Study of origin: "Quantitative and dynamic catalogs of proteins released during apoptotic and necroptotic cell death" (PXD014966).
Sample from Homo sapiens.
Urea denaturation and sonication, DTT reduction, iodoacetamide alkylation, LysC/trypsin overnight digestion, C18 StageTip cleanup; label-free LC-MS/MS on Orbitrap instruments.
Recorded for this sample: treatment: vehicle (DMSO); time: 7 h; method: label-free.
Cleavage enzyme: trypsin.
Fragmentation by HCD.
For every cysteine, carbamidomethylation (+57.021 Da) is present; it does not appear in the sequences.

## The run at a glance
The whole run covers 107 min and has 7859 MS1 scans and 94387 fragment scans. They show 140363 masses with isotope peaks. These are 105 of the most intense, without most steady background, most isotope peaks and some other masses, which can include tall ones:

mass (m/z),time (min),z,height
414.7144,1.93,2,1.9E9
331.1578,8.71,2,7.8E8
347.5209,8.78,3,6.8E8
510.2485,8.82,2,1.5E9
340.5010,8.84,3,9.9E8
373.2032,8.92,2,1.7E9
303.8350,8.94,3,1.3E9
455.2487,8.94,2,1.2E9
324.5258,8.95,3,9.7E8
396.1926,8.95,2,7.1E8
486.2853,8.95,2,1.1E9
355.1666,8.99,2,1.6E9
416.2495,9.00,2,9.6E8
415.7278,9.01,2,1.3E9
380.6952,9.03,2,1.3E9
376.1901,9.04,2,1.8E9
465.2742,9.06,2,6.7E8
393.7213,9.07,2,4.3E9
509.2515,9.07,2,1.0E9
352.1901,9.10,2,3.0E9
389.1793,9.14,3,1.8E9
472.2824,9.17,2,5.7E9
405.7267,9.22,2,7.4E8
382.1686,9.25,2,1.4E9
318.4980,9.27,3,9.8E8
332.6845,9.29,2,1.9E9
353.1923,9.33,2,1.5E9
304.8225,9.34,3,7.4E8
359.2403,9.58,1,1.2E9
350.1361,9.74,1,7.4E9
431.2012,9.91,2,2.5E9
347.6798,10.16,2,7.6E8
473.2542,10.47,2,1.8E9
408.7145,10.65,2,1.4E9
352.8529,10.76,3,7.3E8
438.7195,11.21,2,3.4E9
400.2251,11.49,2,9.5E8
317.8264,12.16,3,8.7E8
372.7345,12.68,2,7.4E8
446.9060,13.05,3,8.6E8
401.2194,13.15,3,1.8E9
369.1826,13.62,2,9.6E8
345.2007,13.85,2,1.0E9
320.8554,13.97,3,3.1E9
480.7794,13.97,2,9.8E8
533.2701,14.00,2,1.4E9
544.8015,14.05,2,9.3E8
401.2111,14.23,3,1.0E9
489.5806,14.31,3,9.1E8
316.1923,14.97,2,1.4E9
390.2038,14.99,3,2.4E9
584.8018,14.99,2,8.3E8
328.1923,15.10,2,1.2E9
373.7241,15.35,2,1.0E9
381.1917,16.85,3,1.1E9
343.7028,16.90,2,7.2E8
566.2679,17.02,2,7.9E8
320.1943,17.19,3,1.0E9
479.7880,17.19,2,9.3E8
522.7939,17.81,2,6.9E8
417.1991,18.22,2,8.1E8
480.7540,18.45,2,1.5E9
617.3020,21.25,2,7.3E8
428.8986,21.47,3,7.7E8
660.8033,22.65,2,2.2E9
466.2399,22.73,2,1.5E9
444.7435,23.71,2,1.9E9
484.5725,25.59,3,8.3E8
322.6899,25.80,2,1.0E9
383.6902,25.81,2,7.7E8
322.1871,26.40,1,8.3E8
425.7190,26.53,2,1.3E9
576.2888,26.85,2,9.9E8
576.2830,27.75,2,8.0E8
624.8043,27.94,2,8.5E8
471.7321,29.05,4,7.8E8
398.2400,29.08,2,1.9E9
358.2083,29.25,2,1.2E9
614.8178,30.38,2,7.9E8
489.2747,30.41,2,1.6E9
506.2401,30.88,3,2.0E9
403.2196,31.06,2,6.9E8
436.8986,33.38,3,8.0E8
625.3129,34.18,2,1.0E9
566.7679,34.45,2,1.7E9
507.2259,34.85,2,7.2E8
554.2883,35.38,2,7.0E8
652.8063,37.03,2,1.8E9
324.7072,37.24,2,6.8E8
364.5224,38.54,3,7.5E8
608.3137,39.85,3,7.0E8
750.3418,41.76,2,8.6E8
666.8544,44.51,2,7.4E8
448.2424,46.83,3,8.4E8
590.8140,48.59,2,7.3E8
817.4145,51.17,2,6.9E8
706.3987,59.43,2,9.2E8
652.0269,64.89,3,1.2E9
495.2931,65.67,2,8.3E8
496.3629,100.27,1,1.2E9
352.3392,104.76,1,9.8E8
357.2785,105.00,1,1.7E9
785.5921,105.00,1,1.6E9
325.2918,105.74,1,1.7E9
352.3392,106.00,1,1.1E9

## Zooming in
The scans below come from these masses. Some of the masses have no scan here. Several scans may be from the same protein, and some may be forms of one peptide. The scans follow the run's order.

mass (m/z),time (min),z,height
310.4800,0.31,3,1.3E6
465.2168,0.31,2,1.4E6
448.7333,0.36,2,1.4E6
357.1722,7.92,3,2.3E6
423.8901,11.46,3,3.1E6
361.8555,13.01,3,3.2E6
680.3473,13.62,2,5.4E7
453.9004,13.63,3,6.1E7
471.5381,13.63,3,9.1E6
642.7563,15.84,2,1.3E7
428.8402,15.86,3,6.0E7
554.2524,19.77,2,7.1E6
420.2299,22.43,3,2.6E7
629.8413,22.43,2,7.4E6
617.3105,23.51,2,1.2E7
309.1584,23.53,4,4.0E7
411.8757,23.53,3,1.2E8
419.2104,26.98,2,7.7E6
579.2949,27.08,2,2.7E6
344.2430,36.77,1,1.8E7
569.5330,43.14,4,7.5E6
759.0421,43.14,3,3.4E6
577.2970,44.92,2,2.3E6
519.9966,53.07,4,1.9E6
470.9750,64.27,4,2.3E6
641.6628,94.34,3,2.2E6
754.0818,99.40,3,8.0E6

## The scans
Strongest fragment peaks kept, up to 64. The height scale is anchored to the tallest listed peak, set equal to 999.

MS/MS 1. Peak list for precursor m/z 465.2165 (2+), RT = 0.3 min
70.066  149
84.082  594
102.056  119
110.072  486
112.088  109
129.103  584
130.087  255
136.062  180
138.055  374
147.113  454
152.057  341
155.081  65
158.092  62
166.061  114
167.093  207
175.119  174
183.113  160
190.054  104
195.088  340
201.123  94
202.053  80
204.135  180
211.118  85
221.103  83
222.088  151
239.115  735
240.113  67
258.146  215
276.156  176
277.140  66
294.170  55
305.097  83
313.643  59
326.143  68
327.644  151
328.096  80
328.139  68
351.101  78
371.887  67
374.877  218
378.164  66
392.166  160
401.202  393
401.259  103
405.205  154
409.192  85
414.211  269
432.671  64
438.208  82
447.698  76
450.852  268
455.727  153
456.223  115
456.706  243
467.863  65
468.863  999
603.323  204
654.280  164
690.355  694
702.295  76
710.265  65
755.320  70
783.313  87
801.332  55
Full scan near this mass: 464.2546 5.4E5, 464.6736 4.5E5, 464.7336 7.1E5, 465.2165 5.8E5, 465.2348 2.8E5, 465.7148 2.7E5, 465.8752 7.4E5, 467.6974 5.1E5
Sequence: HRDMNEK, probability 95%
Protein: RNA polymerase II-associated factor 1 homolog (PAF1, Q8N7H5)
Ions assigned:
84.082  K-NH3 immonium
102.056  E immonium
110.072  H immonium
112.088  R-NH3 immonium
129.103  y(1)-H2O
130.087  y(1)-NH3
147.113  y(1)
258.146  y(2)-H2O
276.156  y(2)
277.140  b(2)-NH3
294.170  b(2)
327.644  b(5)++
392.166  b(6)++
409.192  b(3)
456.706  precursor-NH3++
654.280  b(5)
783.313  b(6)

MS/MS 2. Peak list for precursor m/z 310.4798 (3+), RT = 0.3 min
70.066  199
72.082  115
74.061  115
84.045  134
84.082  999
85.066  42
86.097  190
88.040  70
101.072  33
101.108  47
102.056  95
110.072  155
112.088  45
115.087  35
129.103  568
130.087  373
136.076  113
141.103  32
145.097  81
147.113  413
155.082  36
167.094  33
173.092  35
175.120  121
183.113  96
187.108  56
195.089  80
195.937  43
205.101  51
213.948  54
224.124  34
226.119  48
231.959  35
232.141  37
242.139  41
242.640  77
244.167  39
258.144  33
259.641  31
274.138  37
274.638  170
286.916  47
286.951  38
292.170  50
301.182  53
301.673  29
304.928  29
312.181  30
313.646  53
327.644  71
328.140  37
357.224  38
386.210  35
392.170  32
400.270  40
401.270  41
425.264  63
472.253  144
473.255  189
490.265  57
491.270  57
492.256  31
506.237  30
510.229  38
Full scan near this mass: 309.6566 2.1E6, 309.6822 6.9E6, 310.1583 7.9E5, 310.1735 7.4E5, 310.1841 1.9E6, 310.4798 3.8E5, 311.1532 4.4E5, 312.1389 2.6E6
Same neutral mass as scan 1, in a different charge state and at about the same time. Shared peaks include that scan's b(5)++, b(6)++ and y(1).
Sequence: HRDMNEK, probability 80%; alternatively other, probability 20%
Protein: RNA polymerase II-associated factor 1 homolog (PAF1, Q8N7H5), if the peptide is right
Ions assigned:
74.061  y(1)++
84.045  E-H2O immonium
84.082  K-NH3 immonium
88.040  D immonium
101.108  K immonium
102.056  E immonium
110.072  H immonium
112.088  R-NH3 immonium
129.103  y(1)-H2O
130.087  y(1)-NH3
147.113  y(1)
205.101  b(3)++
258.144  y(2)-H2O
327.644  b(5)++
392.170  b(6)++

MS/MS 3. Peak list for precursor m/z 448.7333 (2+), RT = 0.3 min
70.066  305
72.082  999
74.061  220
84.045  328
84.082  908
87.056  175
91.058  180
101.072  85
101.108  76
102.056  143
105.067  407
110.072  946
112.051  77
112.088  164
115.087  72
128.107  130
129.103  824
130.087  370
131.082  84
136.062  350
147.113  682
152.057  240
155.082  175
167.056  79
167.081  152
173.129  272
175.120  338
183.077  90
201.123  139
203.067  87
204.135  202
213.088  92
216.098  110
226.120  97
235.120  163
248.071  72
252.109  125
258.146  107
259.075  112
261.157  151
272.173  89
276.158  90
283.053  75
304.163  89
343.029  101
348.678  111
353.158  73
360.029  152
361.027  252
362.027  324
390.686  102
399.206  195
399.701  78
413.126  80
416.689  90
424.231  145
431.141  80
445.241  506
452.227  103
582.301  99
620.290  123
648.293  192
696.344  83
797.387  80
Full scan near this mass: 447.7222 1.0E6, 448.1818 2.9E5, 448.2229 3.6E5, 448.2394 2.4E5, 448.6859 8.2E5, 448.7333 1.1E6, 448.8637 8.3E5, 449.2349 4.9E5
Sequence: VTNHPSNK, probability 99%
Protein: Methyl-CpG-binding domain protein 2 (MBD2, Q9UBB5)
Ions assigned:
70.066  P immonium
72.082  V immonium
74.061  T immonium
84.082  K-NH3 immonium
87.056  N immonium
101.108  K immonium
110.072  H immonium
129.103  y(1)-H2O
130.087  y(1)-NH3
147.113  y(1)
173.129  a(2)
201.123  b(2)
261.157  y(2)
348.678  y(6)++
353.158  internal TNH
390.686  y(7)-NH3++
399.206  y(7)++
424.231  a(4)
445.241  y(4)
452.227  b(4)
582.301  y(5)
696.344  y(6)
797.387  y(7)

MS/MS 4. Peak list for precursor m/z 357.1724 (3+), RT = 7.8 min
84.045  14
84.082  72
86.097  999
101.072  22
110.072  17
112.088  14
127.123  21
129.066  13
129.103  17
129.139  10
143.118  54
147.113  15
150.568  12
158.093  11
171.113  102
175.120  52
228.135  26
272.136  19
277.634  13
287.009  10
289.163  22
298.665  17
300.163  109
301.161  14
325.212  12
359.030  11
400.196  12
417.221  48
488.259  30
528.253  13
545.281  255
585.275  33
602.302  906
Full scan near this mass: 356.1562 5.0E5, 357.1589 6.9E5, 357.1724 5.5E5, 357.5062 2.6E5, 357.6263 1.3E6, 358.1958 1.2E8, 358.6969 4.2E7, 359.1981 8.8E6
Sequence: TGSHSEPQAR, probability 60%; alternatively other, probability 40%
Protein: Constitutive coactivator of PPAR-gamma-like protein 1 (FAM120A, Q9NZB2), if the peptide is right
Ions assigned:
84.045  E-H2O immonium
101.072  Q immonium
110.072  H immonium
112.088  R-NH3 immonium
158.093  y(1)-NH3
175.120  y(1)

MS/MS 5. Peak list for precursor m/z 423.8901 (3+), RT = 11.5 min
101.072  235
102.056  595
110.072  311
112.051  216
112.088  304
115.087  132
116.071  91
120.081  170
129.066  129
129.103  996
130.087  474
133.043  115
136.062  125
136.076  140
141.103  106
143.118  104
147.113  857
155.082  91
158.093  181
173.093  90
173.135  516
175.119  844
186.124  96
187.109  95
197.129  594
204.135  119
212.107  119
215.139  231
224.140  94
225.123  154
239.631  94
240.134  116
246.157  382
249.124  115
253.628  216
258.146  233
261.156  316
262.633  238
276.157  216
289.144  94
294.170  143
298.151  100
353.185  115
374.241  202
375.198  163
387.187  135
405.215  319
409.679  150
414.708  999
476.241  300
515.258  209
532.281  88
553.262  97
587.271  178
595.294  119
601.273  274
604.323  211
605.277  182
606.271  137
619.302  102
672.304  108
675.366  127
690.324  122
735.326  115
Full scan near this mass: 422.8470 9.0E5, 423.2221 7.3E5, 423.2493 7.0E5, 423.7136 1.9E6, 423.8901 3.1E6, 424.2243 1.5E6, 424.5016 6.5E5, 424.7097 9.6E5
Sequence: RHETAATEIGGK, probability 99%
Protein: Rho GTPase-activating protein 11A (ARHGAP11A, Q6P4F7) (or a close relative)
Ions assigned:
102.056  E immonium
110.072  H immonium
112.088  R-NH3 immonium
129.103  y(1)-H2O
130.087  y(1)-NH3
147.113  y(1)
186.124  y(2)-H2O
187.109  y(2)-NH3
204.135  y(2)
212.107  b(3)++
253.628  b(4)-H2O++
261.156  y(3)
262.633  b(4)++
276.157  b(2)-H2O
289.144  b(5)-H2O++
294.170  b(2)
298.151  b(5)++
374.241  y(4)
595.294  b(5)
675.366  y(7)

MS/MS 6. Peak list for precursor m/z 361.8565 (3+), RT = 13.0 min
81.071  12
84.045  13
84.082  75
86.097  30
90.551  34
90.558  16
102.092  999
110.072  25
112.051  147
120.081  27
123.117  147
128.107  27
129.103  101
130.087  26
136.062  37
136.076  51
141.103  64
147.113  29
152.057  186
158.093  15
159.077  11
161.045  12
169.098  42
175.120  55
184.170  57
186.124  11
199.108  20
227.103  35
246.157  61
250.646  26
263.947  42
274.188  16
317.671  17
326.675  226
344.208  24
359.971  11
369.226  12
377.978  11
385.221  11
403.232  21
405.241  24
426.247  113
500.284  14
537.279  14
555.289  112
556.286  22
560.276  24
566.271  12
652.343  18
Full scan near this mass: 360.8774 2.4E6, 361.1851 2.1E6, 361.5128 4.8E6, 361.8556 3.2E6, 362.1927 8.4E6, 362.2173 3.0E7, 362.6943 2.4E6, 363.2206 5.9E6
Sequence: ERPSGGPEVR, probability 90%
Protein: Folylpolyglutamate synthase, mitochondrial (FPGS, Q05932)
Ions assigned:
84.045  E-H2O immonium
158.093  y(1)-NH3
175.120  y(1)
250.646  y(4)++
274.188  y(2)
385.221  y(3)-H2O
403.232  y(3)
500.284  y(4)
566.271  b(6)-H2O

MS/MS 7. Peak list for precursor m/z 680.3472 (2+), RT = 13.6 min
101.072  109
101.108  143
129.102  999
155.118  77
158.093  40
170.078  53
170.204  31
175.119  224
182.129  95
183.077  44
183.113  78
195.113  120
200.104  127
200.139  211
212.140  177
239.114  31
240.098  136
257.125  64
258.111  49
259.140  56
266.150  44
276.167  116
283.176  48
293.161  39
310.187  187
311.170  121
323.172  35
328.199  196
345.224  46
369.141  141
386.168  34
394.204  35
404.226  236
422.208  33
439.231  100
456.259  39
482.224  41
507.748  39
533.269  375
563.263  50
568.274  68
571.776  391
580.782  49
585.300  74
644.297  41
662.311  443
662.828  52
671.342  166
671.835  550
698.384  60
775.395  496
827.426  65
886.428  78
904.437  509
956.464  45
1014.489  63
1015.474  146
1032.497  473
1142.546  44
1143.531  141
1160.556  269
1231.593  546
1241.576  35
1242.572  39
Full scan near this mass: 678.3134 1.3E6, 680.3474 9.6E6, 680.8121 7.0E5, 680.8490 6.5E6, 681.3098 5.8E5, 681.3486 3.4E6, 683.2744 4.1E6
Sequence: KAQQELEEQTR, probability 99%
Protein: Moesin (MSN, P26038)
Ions assigned:
101.072  Q immonium
101.108  a(1)
158.093  y(1)-NH3
175.119  y(1)
182.129  b(2)-H2O
183.113  b(2)-NH3
200.104  internal AQ
200.139  b(2)
240.098  internal QE-H2O
257.125  internal QQ
258.111  internal QE
259.140  y(2)-NH3
276.167  y(2)
310.187  b(3)-H2O
311.170  b(3)-NH3
328.199  b(3)
386.168  internal QQE
404.226  y(3)
439.231  b(4)-NH3
456.259  b(4)
507.748  y(8)-H2O++
533.269  y(4)
568.274  b(5)-NH3
571.776  y(9)-H2O++
580.782  y(9)++
585.300  b(5)
644.297  y(5)-H2O
662.311  y(5)
671.342  precursor-H2O++
671.835  precursor-NH3++
698.384  b(6)
775.395  y(6)
827.426  b(7)
886.428  y(7)-H2O
904.437  y(7)
956.464  b(8)
1014.489  y(8)-H2O
1015.474  y(8)-NH3
1032.497  y(8)
1142.546  y(9)-H2O
1143.531  y(9)-NH3
1160.556  y(9)
1231.593  y(10)

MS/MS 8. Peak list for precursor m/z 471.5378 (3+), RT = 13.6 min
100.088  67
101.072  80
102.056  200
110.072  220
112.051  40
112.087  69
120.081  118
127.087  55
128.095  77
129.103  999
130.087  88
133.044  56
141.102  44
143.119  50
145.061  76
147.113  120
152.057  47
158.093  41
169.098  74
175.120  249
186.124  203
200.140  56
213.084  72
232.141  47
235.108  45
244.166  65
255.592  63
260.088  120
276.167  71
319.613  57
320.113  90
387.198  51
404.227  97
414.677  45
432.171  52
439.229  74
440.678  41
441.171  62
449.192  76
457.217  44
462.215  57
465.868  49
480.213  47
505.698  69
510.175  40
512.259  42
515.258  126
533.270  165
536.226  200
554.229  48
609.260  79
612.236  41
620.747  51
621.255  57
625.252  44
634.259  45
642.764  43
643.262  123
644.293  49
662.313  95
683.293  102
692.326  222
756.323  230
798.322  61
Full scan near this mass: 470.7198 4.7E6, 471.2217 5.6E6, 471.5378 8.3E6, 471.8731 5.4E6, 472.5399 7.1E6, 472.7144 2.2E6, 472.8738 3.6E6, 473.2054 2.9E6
Relative to scan 7, this peptide measures about 52.91 Da heavier. Shared peaks include scan 7's b(2), y(1), y(2), y(3), y(4) and y(5).
Sequence: KAQQELEEQTR + an iron(III) ion in place of three protons (+52.911 Da) (site open), probability 90%
Protein: Moesin (MSN, P26038)
Ions assigned:
101.072  Q immonium
102.056  E immonium
112.087  R-NH3 immonium
158.093  y(1)-NH3
175.120  y(1)
200.140  b(2)
276.167  y(2)
319.613  b(5)++
387.198  y(3)-NH3
404.227  y(3)
439.229  b(4)-NH3
440.678  b(7)++
465.868  precursor-NH3+++
515.258  y(4)-H2O
533.270  y(4)
642.764  y(10)++
662.313  y(5)

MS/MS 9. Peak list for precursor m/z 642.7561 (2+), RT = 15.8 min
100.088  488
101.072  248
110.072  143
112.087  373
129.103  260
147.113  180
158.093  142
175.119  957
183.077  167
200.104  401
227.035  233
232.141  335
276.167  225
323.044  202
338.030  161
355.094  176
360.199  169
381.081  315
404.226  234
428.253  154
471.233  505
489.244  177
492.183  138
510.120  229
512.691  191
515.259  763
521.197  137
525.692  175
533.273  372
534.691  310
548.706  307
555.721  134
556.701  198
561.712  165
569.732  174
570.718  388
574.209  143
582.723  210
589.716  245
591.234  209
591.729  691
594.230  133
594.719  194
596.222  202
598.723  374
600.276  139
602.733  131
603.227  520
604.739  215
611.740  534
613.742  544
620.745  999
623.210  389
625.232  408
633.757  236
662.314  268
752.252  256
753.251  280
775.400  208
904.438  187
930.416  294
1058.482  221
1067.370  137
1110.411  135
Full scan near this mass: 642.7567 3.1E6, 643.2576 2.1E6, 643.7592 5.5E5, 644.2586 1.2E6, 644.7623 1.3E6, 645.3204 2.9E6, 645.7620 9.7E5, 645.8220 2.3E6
Against scan 8, this peptide measures about 128.09 Da lighter. The peaks in common include that scan's y(1), y(2), y(3), y(4) and y(5).
Sequence: AQQELEEQTR plus an iron(III) ion in place of three protons (+52.911 Da), site not determined, probability 90%
Protein: Moesin (MSN, P26038)
Ions assigned:
101.072  Q immonium
112.087  R-NH3 immonium
158.093  y(1)-NH3
175.119  y(1)
183.077  b(2)-NH3
200.104  b(2)
276.167  y(2)
404.226  y(3)
510.120  b(4)
515.259  y(4)-H2O
533.273  y(4)
534.691  y(8)-NH3++
598.723  y(9)-NH3++
623.210  b(5)
633.757  precursor-H2O++
662.314  y(5)
752.252  b(6)
775.400  y(6)
1110.411  b(9)

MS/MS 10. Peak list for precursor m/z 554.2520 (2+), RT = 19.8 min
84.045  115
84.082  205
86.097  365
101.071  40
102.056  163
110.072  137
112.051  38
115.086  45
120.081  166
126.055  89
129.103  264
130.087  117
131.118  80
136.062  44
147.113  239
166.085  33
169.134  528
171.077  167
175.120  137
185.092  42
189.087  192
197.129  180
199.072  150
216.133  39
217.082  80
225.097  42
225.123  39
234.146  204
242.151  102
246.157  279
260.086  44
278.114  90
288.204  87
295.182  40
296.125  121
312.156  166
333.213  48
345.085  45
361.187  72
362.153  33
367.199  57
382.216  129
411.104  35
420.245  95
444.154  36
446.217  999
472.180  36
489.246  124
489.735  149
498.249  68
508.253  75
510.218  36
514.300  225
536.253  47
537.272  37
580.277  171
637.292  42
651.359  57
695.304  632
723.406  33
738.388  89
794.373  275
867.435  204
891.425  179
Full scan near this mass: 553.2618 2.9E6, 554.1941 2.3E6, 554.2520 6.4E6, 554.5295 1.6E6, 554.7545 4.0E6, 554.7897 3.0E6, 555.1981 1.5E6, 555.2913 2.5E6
Sequence: ESPVDCSVSK, probability 99%
Protein: Friend leukemia integration 1 transcription factor (FLI1, Q01543)
Ions assigned:
84.045  E-H2O immonium
84.082  K-NH3 immonium
102.056  a(1)
129.103  y(1)-H2O
130.087  y(1)-NH3
147.113  y(1)
169.134  internal PV-CO
185.092  internal SP
189.087  a(2)
197.129  internal PV
199.072  b(2)-H2O
216.133  y(2)-H2O
217.082  b(2)
234.146  y(2)
296.125  b(3)-H2O
312.156  internal PVD
333.213  y(3)
420.245  y(4)
446.217  y(8)++
489.735  y(9)++
510.218  b(5)-H2O
580.277  y(5)
695.304  y(6)
794.373  y(7)
891.425  y(8)
Probable co-eluting peptide: IQESHPELR, 2+, precursor 554.79. Ions: y(1) 175.120, b(2) 242.151, y(2) 288.204, y(4) 514.300, y(5) 651.359, y(6) 738.388, y(7) 867.435

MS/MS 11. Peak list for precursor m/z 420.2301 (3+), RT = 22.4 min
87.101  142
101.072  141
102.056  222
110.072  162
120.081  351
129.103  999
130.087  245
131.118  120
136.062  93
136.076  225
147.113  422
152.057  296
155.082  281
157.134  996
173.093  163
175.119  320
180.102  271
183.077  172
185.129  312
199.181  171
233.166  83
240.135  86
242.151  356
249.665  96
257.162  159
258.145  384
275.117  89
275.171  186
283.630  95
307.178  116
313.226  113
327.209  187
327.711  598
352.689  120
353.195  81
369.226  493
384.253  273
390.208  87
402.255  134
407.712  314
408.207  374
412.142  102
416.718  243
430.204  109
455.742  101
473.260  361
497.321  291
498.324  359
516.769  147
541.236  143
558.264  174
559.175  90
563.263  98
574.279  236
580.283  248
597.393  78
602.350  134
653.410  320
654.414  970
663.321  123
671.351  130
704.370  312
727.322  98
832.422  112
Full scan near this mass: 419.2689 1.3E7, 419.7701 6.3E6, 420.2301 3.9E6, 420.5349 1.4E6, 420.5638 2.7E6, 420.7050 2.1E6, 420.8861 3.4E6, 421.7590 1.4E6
Sequence: EALLQASRDQK, probability 99%
Protein: Moesin (MSN, P26038)
Ions assigned:
101.072  Q immonium
102.056  a(1)
129.103  y(1)-H2O
130.087  y(1)-NH3
147.113  y(1)
173.093  a(2)
183.077  b(2)-H2O
257.162  y(2)-H2O
258.145  y(2)-NH3
275.171  y(2)
352.689  y(6)++
407.712  y(7)-H2O++
408.207  y(7)-NH3++
416.718  y(7)++
430.204  internal ASRD
473.260  y(8)++
704.370  y(6)
832.422  y(7)
Probable co-eluting peptide: AIGVKPPR, 2+, precursor 419.27. Ions: y(1) 175.119, b(2) 185.129, b(3) 242.151, y(3) 369.226, y(4) 497.321, y(6) 653.410

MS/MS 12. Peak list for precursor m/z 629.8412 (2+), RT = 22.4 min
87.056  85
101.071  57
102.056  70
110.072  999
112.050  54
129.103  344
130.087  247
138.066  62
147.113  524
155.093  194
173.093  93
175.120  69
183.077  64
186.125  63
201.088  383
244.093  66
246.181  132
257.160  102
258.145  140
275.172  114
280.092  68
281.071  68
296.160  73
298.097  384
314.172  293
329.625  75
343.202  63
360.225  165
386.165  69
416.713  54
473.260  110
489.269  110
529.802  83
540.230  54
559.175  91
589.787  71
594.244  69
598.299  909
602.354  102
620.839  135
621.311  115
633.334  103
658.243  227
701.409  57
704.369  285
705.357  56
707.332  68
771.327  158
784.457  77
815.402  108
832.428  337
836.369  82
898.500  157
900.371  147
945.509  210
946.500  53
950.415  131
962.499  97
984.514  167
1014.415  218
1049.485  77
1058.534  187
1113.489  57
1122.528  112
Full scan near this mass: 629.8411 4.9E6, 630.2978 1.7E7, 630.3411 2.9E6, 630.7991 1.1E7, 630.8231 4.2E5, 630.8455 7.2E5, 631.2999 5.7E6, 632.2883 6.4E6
Same neutral mass as scan 11, at another charge and at about the same time. The peaks in common include scan 11's y(1), y(2), y(6), y(7) and y(8)++.
Sequence: EALLQASRDQK, probability 99%
Protein: Moesin (MSN, P26038)
Ions assigned:
101.071  Q immonium
102.056  a(1)
129.103  y(1)-H2O
130.087  y(1)-NH3
147.113  y(1)
173.093  a(2)
183.077  b(2)-H2O
201.088  b(2)
257.160  y(2)-H2O
258.145  y(2)-NH3
275.172  y(2)
296.160  b(3)-H2O
314.172  b(3)
473.260  y(8)++
529.802  y(9)++
620.839  precursor-H2O++
633.334  y(5)
704.369  y(6)
815.402  y(7)-NH3
832.428  y(7)
945.509  y(8)
984.514  b(9)
Probable co-eluting peptide: HCNM[Oxidation]VLENVK, 2+, precursor 630.30. Ions: y(2) 246.181, b(2) 298.097, y(3) 360.225, y(4) 489.269, b(4) 559.175, y(5) 602.354, b(5) 658.243, b(6) 771.327, b(7) 900.371, y(8) 962.499, b(8) 1014.415, b(9) 1113.489, y(9) 1122.528

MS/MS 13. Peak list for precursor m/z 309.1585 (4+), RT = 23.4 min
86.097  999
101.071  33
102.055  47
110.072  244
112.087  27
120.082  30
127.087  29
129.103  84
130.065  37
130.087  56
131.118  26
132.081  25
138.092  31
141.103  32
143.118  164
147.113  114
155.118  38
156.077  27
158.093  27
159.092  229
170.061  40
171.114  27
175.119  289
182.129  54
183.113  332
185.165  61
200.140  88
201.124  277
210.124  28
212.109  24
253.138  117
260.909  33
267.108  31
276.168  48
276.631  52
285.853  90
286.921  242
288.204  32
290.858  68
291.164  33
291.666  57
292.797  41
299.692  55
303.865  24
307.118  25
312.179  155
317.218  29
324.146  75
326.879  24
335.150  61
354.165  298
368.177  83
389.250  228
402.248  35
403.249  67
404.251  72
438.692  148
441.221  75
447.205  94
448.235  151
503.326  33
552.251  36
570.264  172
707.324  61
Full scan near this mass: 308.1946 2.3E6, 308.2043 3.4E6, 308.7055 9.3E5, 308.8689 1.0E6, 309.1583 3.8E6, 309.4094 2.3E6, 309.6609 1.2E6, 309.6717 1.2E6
Sequence: IQVWHEEHR, probability 99%
Protein: Moesin (MSN, P26038)
Ions assigned:
86.097  L/I immonium
101.071  Q immonium
102.055  E immonium
110.072  H immonium
112.087  R-NH3 immonium
158.093  y(1)-NH3
159.092  W immonium
175.119  y(1)
212.109  y(3)-H2O++
267.108  internal HE
276.631  y(4)-H2O++
312.179  y(2)
324.146  internal WH
354.165  y(5)++
438.692  y(6)-NH3++
441.221  y(3)
447.205  y(6)++
552.251  y(4)-H2O
570.264  y(4)
707.324  y(5)

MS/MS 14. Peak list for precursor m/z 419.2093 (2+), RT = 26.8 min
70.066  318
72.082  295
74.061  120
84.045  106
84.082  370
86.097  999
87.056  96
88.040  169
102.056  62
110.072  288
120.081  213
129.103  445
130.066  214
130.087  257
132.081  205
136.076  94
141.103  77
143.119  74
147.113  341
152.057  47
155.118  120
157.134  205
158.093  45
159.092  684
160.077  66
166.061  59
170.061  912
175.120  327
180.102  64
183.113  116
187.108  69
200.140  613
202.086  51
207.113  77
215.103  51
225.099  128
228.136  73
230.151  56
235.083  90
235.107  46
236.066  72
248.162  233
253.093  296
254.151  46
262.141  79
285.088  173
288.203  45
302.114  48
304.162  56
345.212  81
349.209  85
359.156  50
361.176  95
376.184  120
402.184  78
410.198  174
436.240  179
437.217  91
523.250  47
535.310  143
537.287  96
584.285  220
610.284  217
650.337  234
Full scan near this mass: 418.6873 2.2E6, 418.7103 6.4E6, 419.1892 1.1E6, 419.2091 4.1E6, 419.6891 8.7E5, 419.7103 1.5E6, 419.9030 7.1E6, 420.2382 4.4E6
Sequence: NISFNDK, probability 90%
Protein: Moesin (MSN, P26038) (or a close relative)
Ions assigned:
84.082  K-NH3 immonium
86.097  L/I immonium
87.056  a(1)
88.040  D immonium
120.081  F immonium
129.103  y(1)-H2O
130.087  y(1)-NH3
147.113  y(1)
200.140  a(2)
228.136  b(2)
262.141  y(2)
359.156  y(3)-NH3
376.184  y(3)
523.250  y(4)
610.284  y(5)

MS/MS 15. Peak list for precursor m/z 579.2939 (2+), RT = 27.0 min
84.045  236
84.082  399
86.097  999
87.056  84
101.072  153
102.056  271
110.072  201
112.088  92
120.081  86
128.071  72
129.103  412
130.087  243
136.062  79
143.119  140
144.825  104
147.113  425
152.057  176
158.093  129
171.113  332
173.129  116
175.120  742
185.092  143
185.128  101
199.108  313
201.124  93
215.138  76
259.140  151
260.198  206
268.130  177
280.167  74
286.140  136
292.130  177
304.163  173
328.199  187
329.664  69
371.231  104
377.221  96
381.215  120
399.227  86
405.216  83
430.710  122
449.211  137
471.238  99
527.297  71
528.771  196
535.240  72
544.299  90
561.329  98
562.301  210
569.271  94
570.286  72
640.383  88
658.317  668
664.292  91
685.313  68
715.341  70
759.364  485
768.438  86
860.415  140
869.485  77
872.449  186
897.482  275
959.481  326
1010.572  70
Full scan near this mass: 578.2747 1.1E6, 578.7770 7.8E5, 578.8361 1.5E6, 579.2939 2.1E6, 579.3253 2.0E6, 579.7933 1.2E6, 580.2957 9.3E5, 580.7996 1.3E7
Sequence: TPSITPQEER, probability 99%
Protein: Rho GTPase-activating protein 11A (ARHGAP11A, Q6P4F7)
Ions assigned:
84.045  E-H2O immonium
86.097  L/I immonium
101.072  Q immonium
102.056  E immonium
112.088  R-NH3 immonium
158.093  y(1)-NH3
171.113  a(2)
173.129  internal SI-CO
175.120  y(1)
185.092  internal PS
199.108  b(2)
201.124  internal SI
215.138  internal IT
268.130  b(3)-H2O
286.140  b(3)
304.163  y(2)
329.664  y(5)++
371.231  a(4)
381.215  b(4)-H2O
399.227  b(4)
471.238  y(8)-H2O++
528.771  y(9)++
570.286  precursor-H2O++
658.317  y(5)
759.364  y(6)
872.449  y(7)
959.481  y(8)

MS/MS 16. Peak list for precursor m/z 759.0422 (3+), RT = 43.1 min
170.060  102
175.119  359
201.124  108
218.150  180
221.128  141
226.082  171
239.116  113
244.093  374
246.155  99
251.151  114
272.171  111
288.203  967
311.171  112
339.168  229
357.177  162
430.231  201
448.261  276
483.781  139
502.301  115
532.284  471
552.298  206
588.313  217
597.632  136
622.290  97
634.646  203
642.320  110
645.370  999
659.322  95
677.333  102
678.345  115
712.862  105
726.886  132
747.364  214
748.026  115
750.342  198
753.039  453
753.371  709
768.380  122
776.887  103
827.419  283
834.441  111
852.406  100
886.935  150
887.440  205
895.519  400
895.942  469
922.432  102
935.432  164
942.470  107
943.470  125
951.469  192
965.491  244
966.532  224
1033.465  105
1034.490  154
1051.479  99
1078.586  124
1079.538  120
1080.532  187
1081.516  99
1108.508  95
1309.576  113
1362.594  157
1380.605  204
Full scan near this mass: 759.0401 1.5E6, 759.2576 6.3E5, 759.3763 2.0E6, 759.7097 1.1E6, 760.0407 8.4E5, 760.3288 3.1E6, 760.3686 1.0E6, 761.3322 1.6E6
Sequence: ENLQHTQAEEEAHLLTQQR, probability 99%
Protein: Serine/threonine-protein kinase TAO3 (TAOK3, Q9H2K8)
Ions assigned:
175.119  y(1)
226.082  b(2)-H2O
239.116  internal HT
244.093  b(2)
251.151  internal HL
339.168  b(3)-H2O
357.177  b(3)
448.261  y(7)++
483.781  y(8)++
532.284  y(4)
622.290  b(5)
645.370  y(5)
677.333  y(11)++
712.862  y(12)++
750.342  b(13)-H2O++
753.039  precursor-H2O+++
753.371  precursor-NH3+++
768.380  y(13)-NH3++
776.887  y(13)++
827.419  y(14)++
886.935  y(15)-H2O++
887.440  y(15)-NH3++
895.519  y(7)
895.942  y(15)++
922.432  b(8)
951.469  y(16)-NH3++
966.532  y(8)
1033.465  b(9)-H2O
1051.479  b(9)
1309.576  b(11)
1362.594  b(12)-H2O
1380.605  b(12)

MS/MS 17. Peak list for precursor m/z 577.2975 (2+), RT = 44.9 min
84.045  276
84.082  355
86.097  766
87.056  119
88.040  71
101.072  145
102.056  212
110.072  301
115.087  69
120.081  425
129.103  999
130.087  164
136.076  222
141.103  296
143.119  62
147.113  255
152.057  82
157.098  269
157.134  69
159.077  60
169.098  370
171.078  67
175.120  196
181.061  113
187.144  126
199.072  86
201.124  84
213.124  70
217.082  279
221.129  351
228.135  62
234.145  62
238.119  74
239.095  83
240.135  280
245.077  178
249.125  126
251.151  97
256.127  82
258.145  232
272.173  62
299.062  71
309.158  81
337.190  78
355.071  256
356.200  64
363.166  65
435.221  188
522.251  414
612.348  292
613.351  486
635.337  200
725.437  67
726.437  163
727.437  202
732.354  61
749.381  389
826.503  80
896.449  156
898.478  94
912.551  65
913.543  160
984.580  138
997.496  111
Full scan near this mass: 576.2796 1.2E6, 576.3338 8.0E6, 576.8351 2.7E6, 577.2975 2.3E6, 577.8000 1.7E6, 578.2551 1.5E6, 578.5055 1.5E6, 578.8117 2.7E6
Sequence: GVTFNLSGGSSK, probability 99%
Protein: Protein HIDE1 (HIDE1, A8MVS5)
Ions assigned:
84.082  K-NH3 immonium
86.097  L/I immonium
87.056  N immonium
120.081  F immonium
129.103  a(2)
130.087  y(1)-NH3
147.113  y(1)
157.098  b(2)
201.124  internal VT
221.129  internal TF-CO
228.135  internal NL
234.145  y(2)
240.135  b(3)-H2O
249.125  internal TF
258.145  b(3)
363.166  internal TFN
435.221  y(5)
522.251  y(6)
635.337  y(7)
732.354  y(8)-NH3
749.381  y(8)
896.449  y(9)
997.496  y(10)

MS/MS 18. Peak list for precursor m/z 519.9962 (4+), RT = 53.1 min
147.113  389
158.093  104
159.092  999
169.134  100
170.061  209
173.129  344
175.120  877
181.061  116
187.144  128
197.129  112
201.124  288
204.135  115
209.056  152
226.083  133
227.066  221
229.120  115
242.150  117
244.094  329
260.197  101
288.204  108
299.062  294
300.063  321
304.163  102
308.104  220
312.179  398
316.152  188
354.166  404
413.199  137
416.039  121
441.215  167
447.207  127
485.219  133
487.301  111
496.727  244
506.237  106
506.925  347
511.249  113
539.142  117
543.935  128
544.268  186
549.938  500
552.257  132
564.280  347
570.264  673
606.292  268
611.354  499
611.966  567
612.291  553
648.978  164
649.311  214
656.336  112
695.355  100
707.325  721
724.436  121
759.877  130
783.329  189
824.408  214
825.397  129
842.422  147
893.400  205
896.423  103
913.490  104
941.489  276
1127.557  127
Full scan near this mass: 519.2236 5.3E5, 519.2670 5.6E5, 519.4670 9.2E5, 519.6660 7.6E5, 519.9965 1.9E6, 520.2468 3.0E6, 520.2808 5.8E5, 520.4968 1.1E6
Compared with scan 13, the neutral mass is about 843.35 Da heavier. Recurring here: that scan's y(1), y(2), y(4), y(5), y(5)++ and y(6)++.
Sequence: DQWEERIQVWHEEHR, probability 99%
Protein: Moesin (MSN, P26038)
Ions assigned:
158.093  y(1)-NH3
159.092  W immonium
175.120  y(1)
226.083  b(2)-H2O
227.066  b(2)-NH3
242.150  internal IQ
244.094  b(2)
312.179  y(2)
354.166  y(5)++
447.207  y(6)++
506.925  y(11)+++
549.938  y(12)+++
552.257  y(4)-H2O
570.264  y(4)
611.966  y(13)+++
695.355  y(10)++
707.325  y(5)
759.877  y(11)++
824.408  y(12)++
893.400  y(6)

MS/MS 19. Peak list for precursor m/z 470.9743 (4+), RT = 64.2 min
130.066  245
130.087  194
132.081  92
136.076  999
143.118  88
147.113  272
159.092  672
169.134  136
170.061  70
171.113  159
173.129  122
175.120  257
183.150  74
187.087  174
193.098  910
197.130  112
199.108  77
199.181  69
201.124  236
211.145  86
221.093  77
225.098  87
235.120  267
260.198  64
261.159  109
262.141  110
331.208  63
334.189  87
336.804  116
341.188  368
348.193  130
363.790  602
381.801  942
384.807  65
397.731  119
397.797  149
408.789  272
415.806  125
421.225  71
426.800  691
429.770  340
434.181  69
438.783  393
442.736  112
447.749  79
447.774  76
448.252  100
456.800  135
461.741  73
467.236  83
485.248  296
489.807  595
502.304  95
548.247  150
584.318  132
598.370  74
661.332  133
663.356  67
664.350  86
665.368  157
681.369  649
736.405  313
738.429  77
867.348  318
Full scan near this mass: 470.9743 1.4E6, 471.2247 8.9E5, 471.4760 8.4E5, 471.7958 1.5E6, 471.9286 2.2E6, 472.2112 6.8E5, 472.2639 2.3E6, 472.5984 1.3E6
Sequence: unidentified

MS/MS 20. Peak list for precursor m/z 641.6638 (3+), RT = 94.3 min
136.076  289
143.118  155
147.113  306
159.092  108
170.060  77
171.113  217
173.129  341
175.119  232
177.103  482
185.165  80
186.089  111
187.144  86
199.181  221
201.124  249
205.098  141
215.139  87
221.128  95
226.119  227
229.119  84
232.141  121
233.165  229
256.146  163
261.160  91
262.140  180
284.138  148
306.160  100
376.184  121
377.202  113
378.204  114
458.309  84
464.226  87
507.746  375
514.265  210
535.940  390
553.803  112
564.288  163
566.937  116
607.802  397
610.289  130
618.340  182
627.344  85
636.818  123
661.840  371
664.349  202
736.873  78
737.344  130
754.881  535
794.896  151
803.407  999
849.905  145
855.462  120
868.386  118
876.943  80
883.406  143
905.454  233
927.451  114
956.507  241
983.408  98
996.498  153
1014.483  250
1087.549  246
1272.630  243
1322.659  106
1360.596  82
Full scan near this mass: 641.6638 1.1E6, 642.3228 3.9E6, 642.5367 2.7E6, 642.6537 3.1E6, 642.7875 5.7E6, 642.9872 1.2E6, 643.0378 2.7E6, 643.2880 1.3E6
Against scan 14, this peptide measures about 1085.57 Da heavier. The peaks in common include that scan's y(1), y(2), y(3) and y(5).
Sequence: IGFPWSEIRNISFNDK, probability 99%
Protein: Moesin (MSN, P26038) (or a close relative)
Ions assigned:
143.118  a(2)
147.113  y(1)
159.092  W immonium
171.113  b(2)
262.140  y(2)
376.184  y(3)
535.940  y(13)+++
553.803  y(9)++
610.289  y(5)
661.840  y(11)++
754.881  y(12)++
794.896  y(13)-NH3++
803.407  y(13)++
876.943  y(14)++
905.454  y(15)++

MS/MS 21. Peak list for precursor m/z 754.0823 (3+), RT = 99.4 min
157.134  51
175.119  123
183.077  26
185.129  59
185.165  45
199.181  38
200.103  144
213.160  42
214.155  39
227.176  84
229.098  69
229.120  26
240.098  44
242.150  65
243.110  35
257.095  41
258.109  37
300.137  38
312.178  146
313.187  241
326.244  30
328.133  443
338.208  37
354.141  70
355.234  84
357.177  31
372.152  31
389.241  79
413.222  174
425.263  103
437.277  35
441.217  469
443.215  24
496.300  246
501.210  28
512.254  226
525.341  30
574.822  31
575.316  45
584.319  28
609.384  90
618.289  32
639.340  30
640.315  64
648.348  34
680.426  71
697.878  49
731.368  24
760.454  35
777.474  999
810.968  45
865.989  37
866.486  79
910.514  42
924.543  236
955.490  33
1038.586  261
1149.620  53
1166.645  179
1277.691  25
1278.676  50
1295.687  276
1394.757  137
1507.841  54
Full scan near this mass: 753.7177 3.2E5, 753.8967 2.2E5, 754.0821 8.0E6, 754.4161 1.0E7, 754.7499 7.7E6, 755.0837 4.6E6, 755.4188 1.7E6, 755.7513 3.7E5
Sequence: no peptide assigned

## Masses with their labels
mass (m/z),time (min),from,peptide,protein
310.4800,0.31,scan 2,HRDMNEK (uncertain),"PAF1, if the peptide is right"
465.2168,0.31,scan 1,HRDMNEK,PAF1
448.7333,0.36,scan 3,VTNHPSNK,MBD2
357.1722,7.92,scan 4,TGSHSEPQAR (uncertain),"FAM120A, if the peptide is right"
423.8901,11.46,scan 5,RHETAATEIGGK,ARHGAP11A (or a close relative)
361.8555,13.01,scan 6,ERPSGGPEVR,FPGS
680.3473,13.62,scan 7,KAQQELEEQTR,MSN
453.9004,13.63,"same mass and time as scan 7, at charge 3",KAQQELEEQTR,MSN
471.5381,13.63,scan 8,"KAQQELEEQTR, carrying an iron(III) ion in place of three protons (+52.911 Da) at an undetermined site",MSN
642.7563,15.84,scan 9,AQQELEEQTR with an iron(III) ion in place of three protons (+52.911 Da) (unlocalised),MSN
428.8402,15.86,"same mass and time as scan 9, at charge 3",AQQELEEQTR + an iron(III) ion in place of three protons (+52.911 Da) (site open),MSN
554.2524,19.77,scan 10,ESPVDCSVSK,FLI1
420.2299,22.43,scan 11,EALLQASRDQK,MSN
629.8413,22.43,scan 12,EALLQASRDQK,MSN
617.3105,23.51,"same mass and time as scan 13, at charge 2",IQVWHEEHR,MSN
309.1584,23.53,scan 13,IQVWHEEHR,MSN
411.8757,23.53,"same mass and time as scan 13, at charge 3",IQVWHEEHR,MSN
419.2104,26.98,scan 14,NISFNDK,MSN (or a close relative)
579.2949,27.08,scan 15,TPSITPQEER,ARHGAP11A
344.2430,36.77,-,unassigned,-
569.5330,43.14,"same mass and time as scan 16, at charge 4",ENLQHTQAEEEAHLLTQQR,TAOK3
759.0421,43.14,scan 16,ENLQHTQAEEEAHLLTQQR,TAOK3
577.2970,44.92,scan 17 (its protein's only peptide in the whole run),GVTFNLSGGSSK,HIDE1 (rests on one peptide)
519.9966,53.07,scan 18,DQWEERIQVWHEEHR,MSN
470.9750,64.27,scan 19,unassigned,-
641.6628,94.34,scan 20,IGFPWSEIRNISFNDK,MSN (or a close relative)
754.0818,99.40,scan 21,unassigned,-

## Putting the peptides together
- Scans 5 and 15: 2 peptides of Rho GTPase-activating protein 11A (ARHGAP11A, Q6P4F7). These scans cover residues 34-45 and 302-311 of its 1023 residues. 1 of the peptides could also come from a close relative.
- Scans 7, 8, 9, 11, 12, 13, 14, 18 and 20: 7 peptides of Moesin (MSN, P26038). These scans cover residues 166-180, 238-253, 360-370 and 401-411 of its 577 residues. 2 of the peptides could also come from a close relative.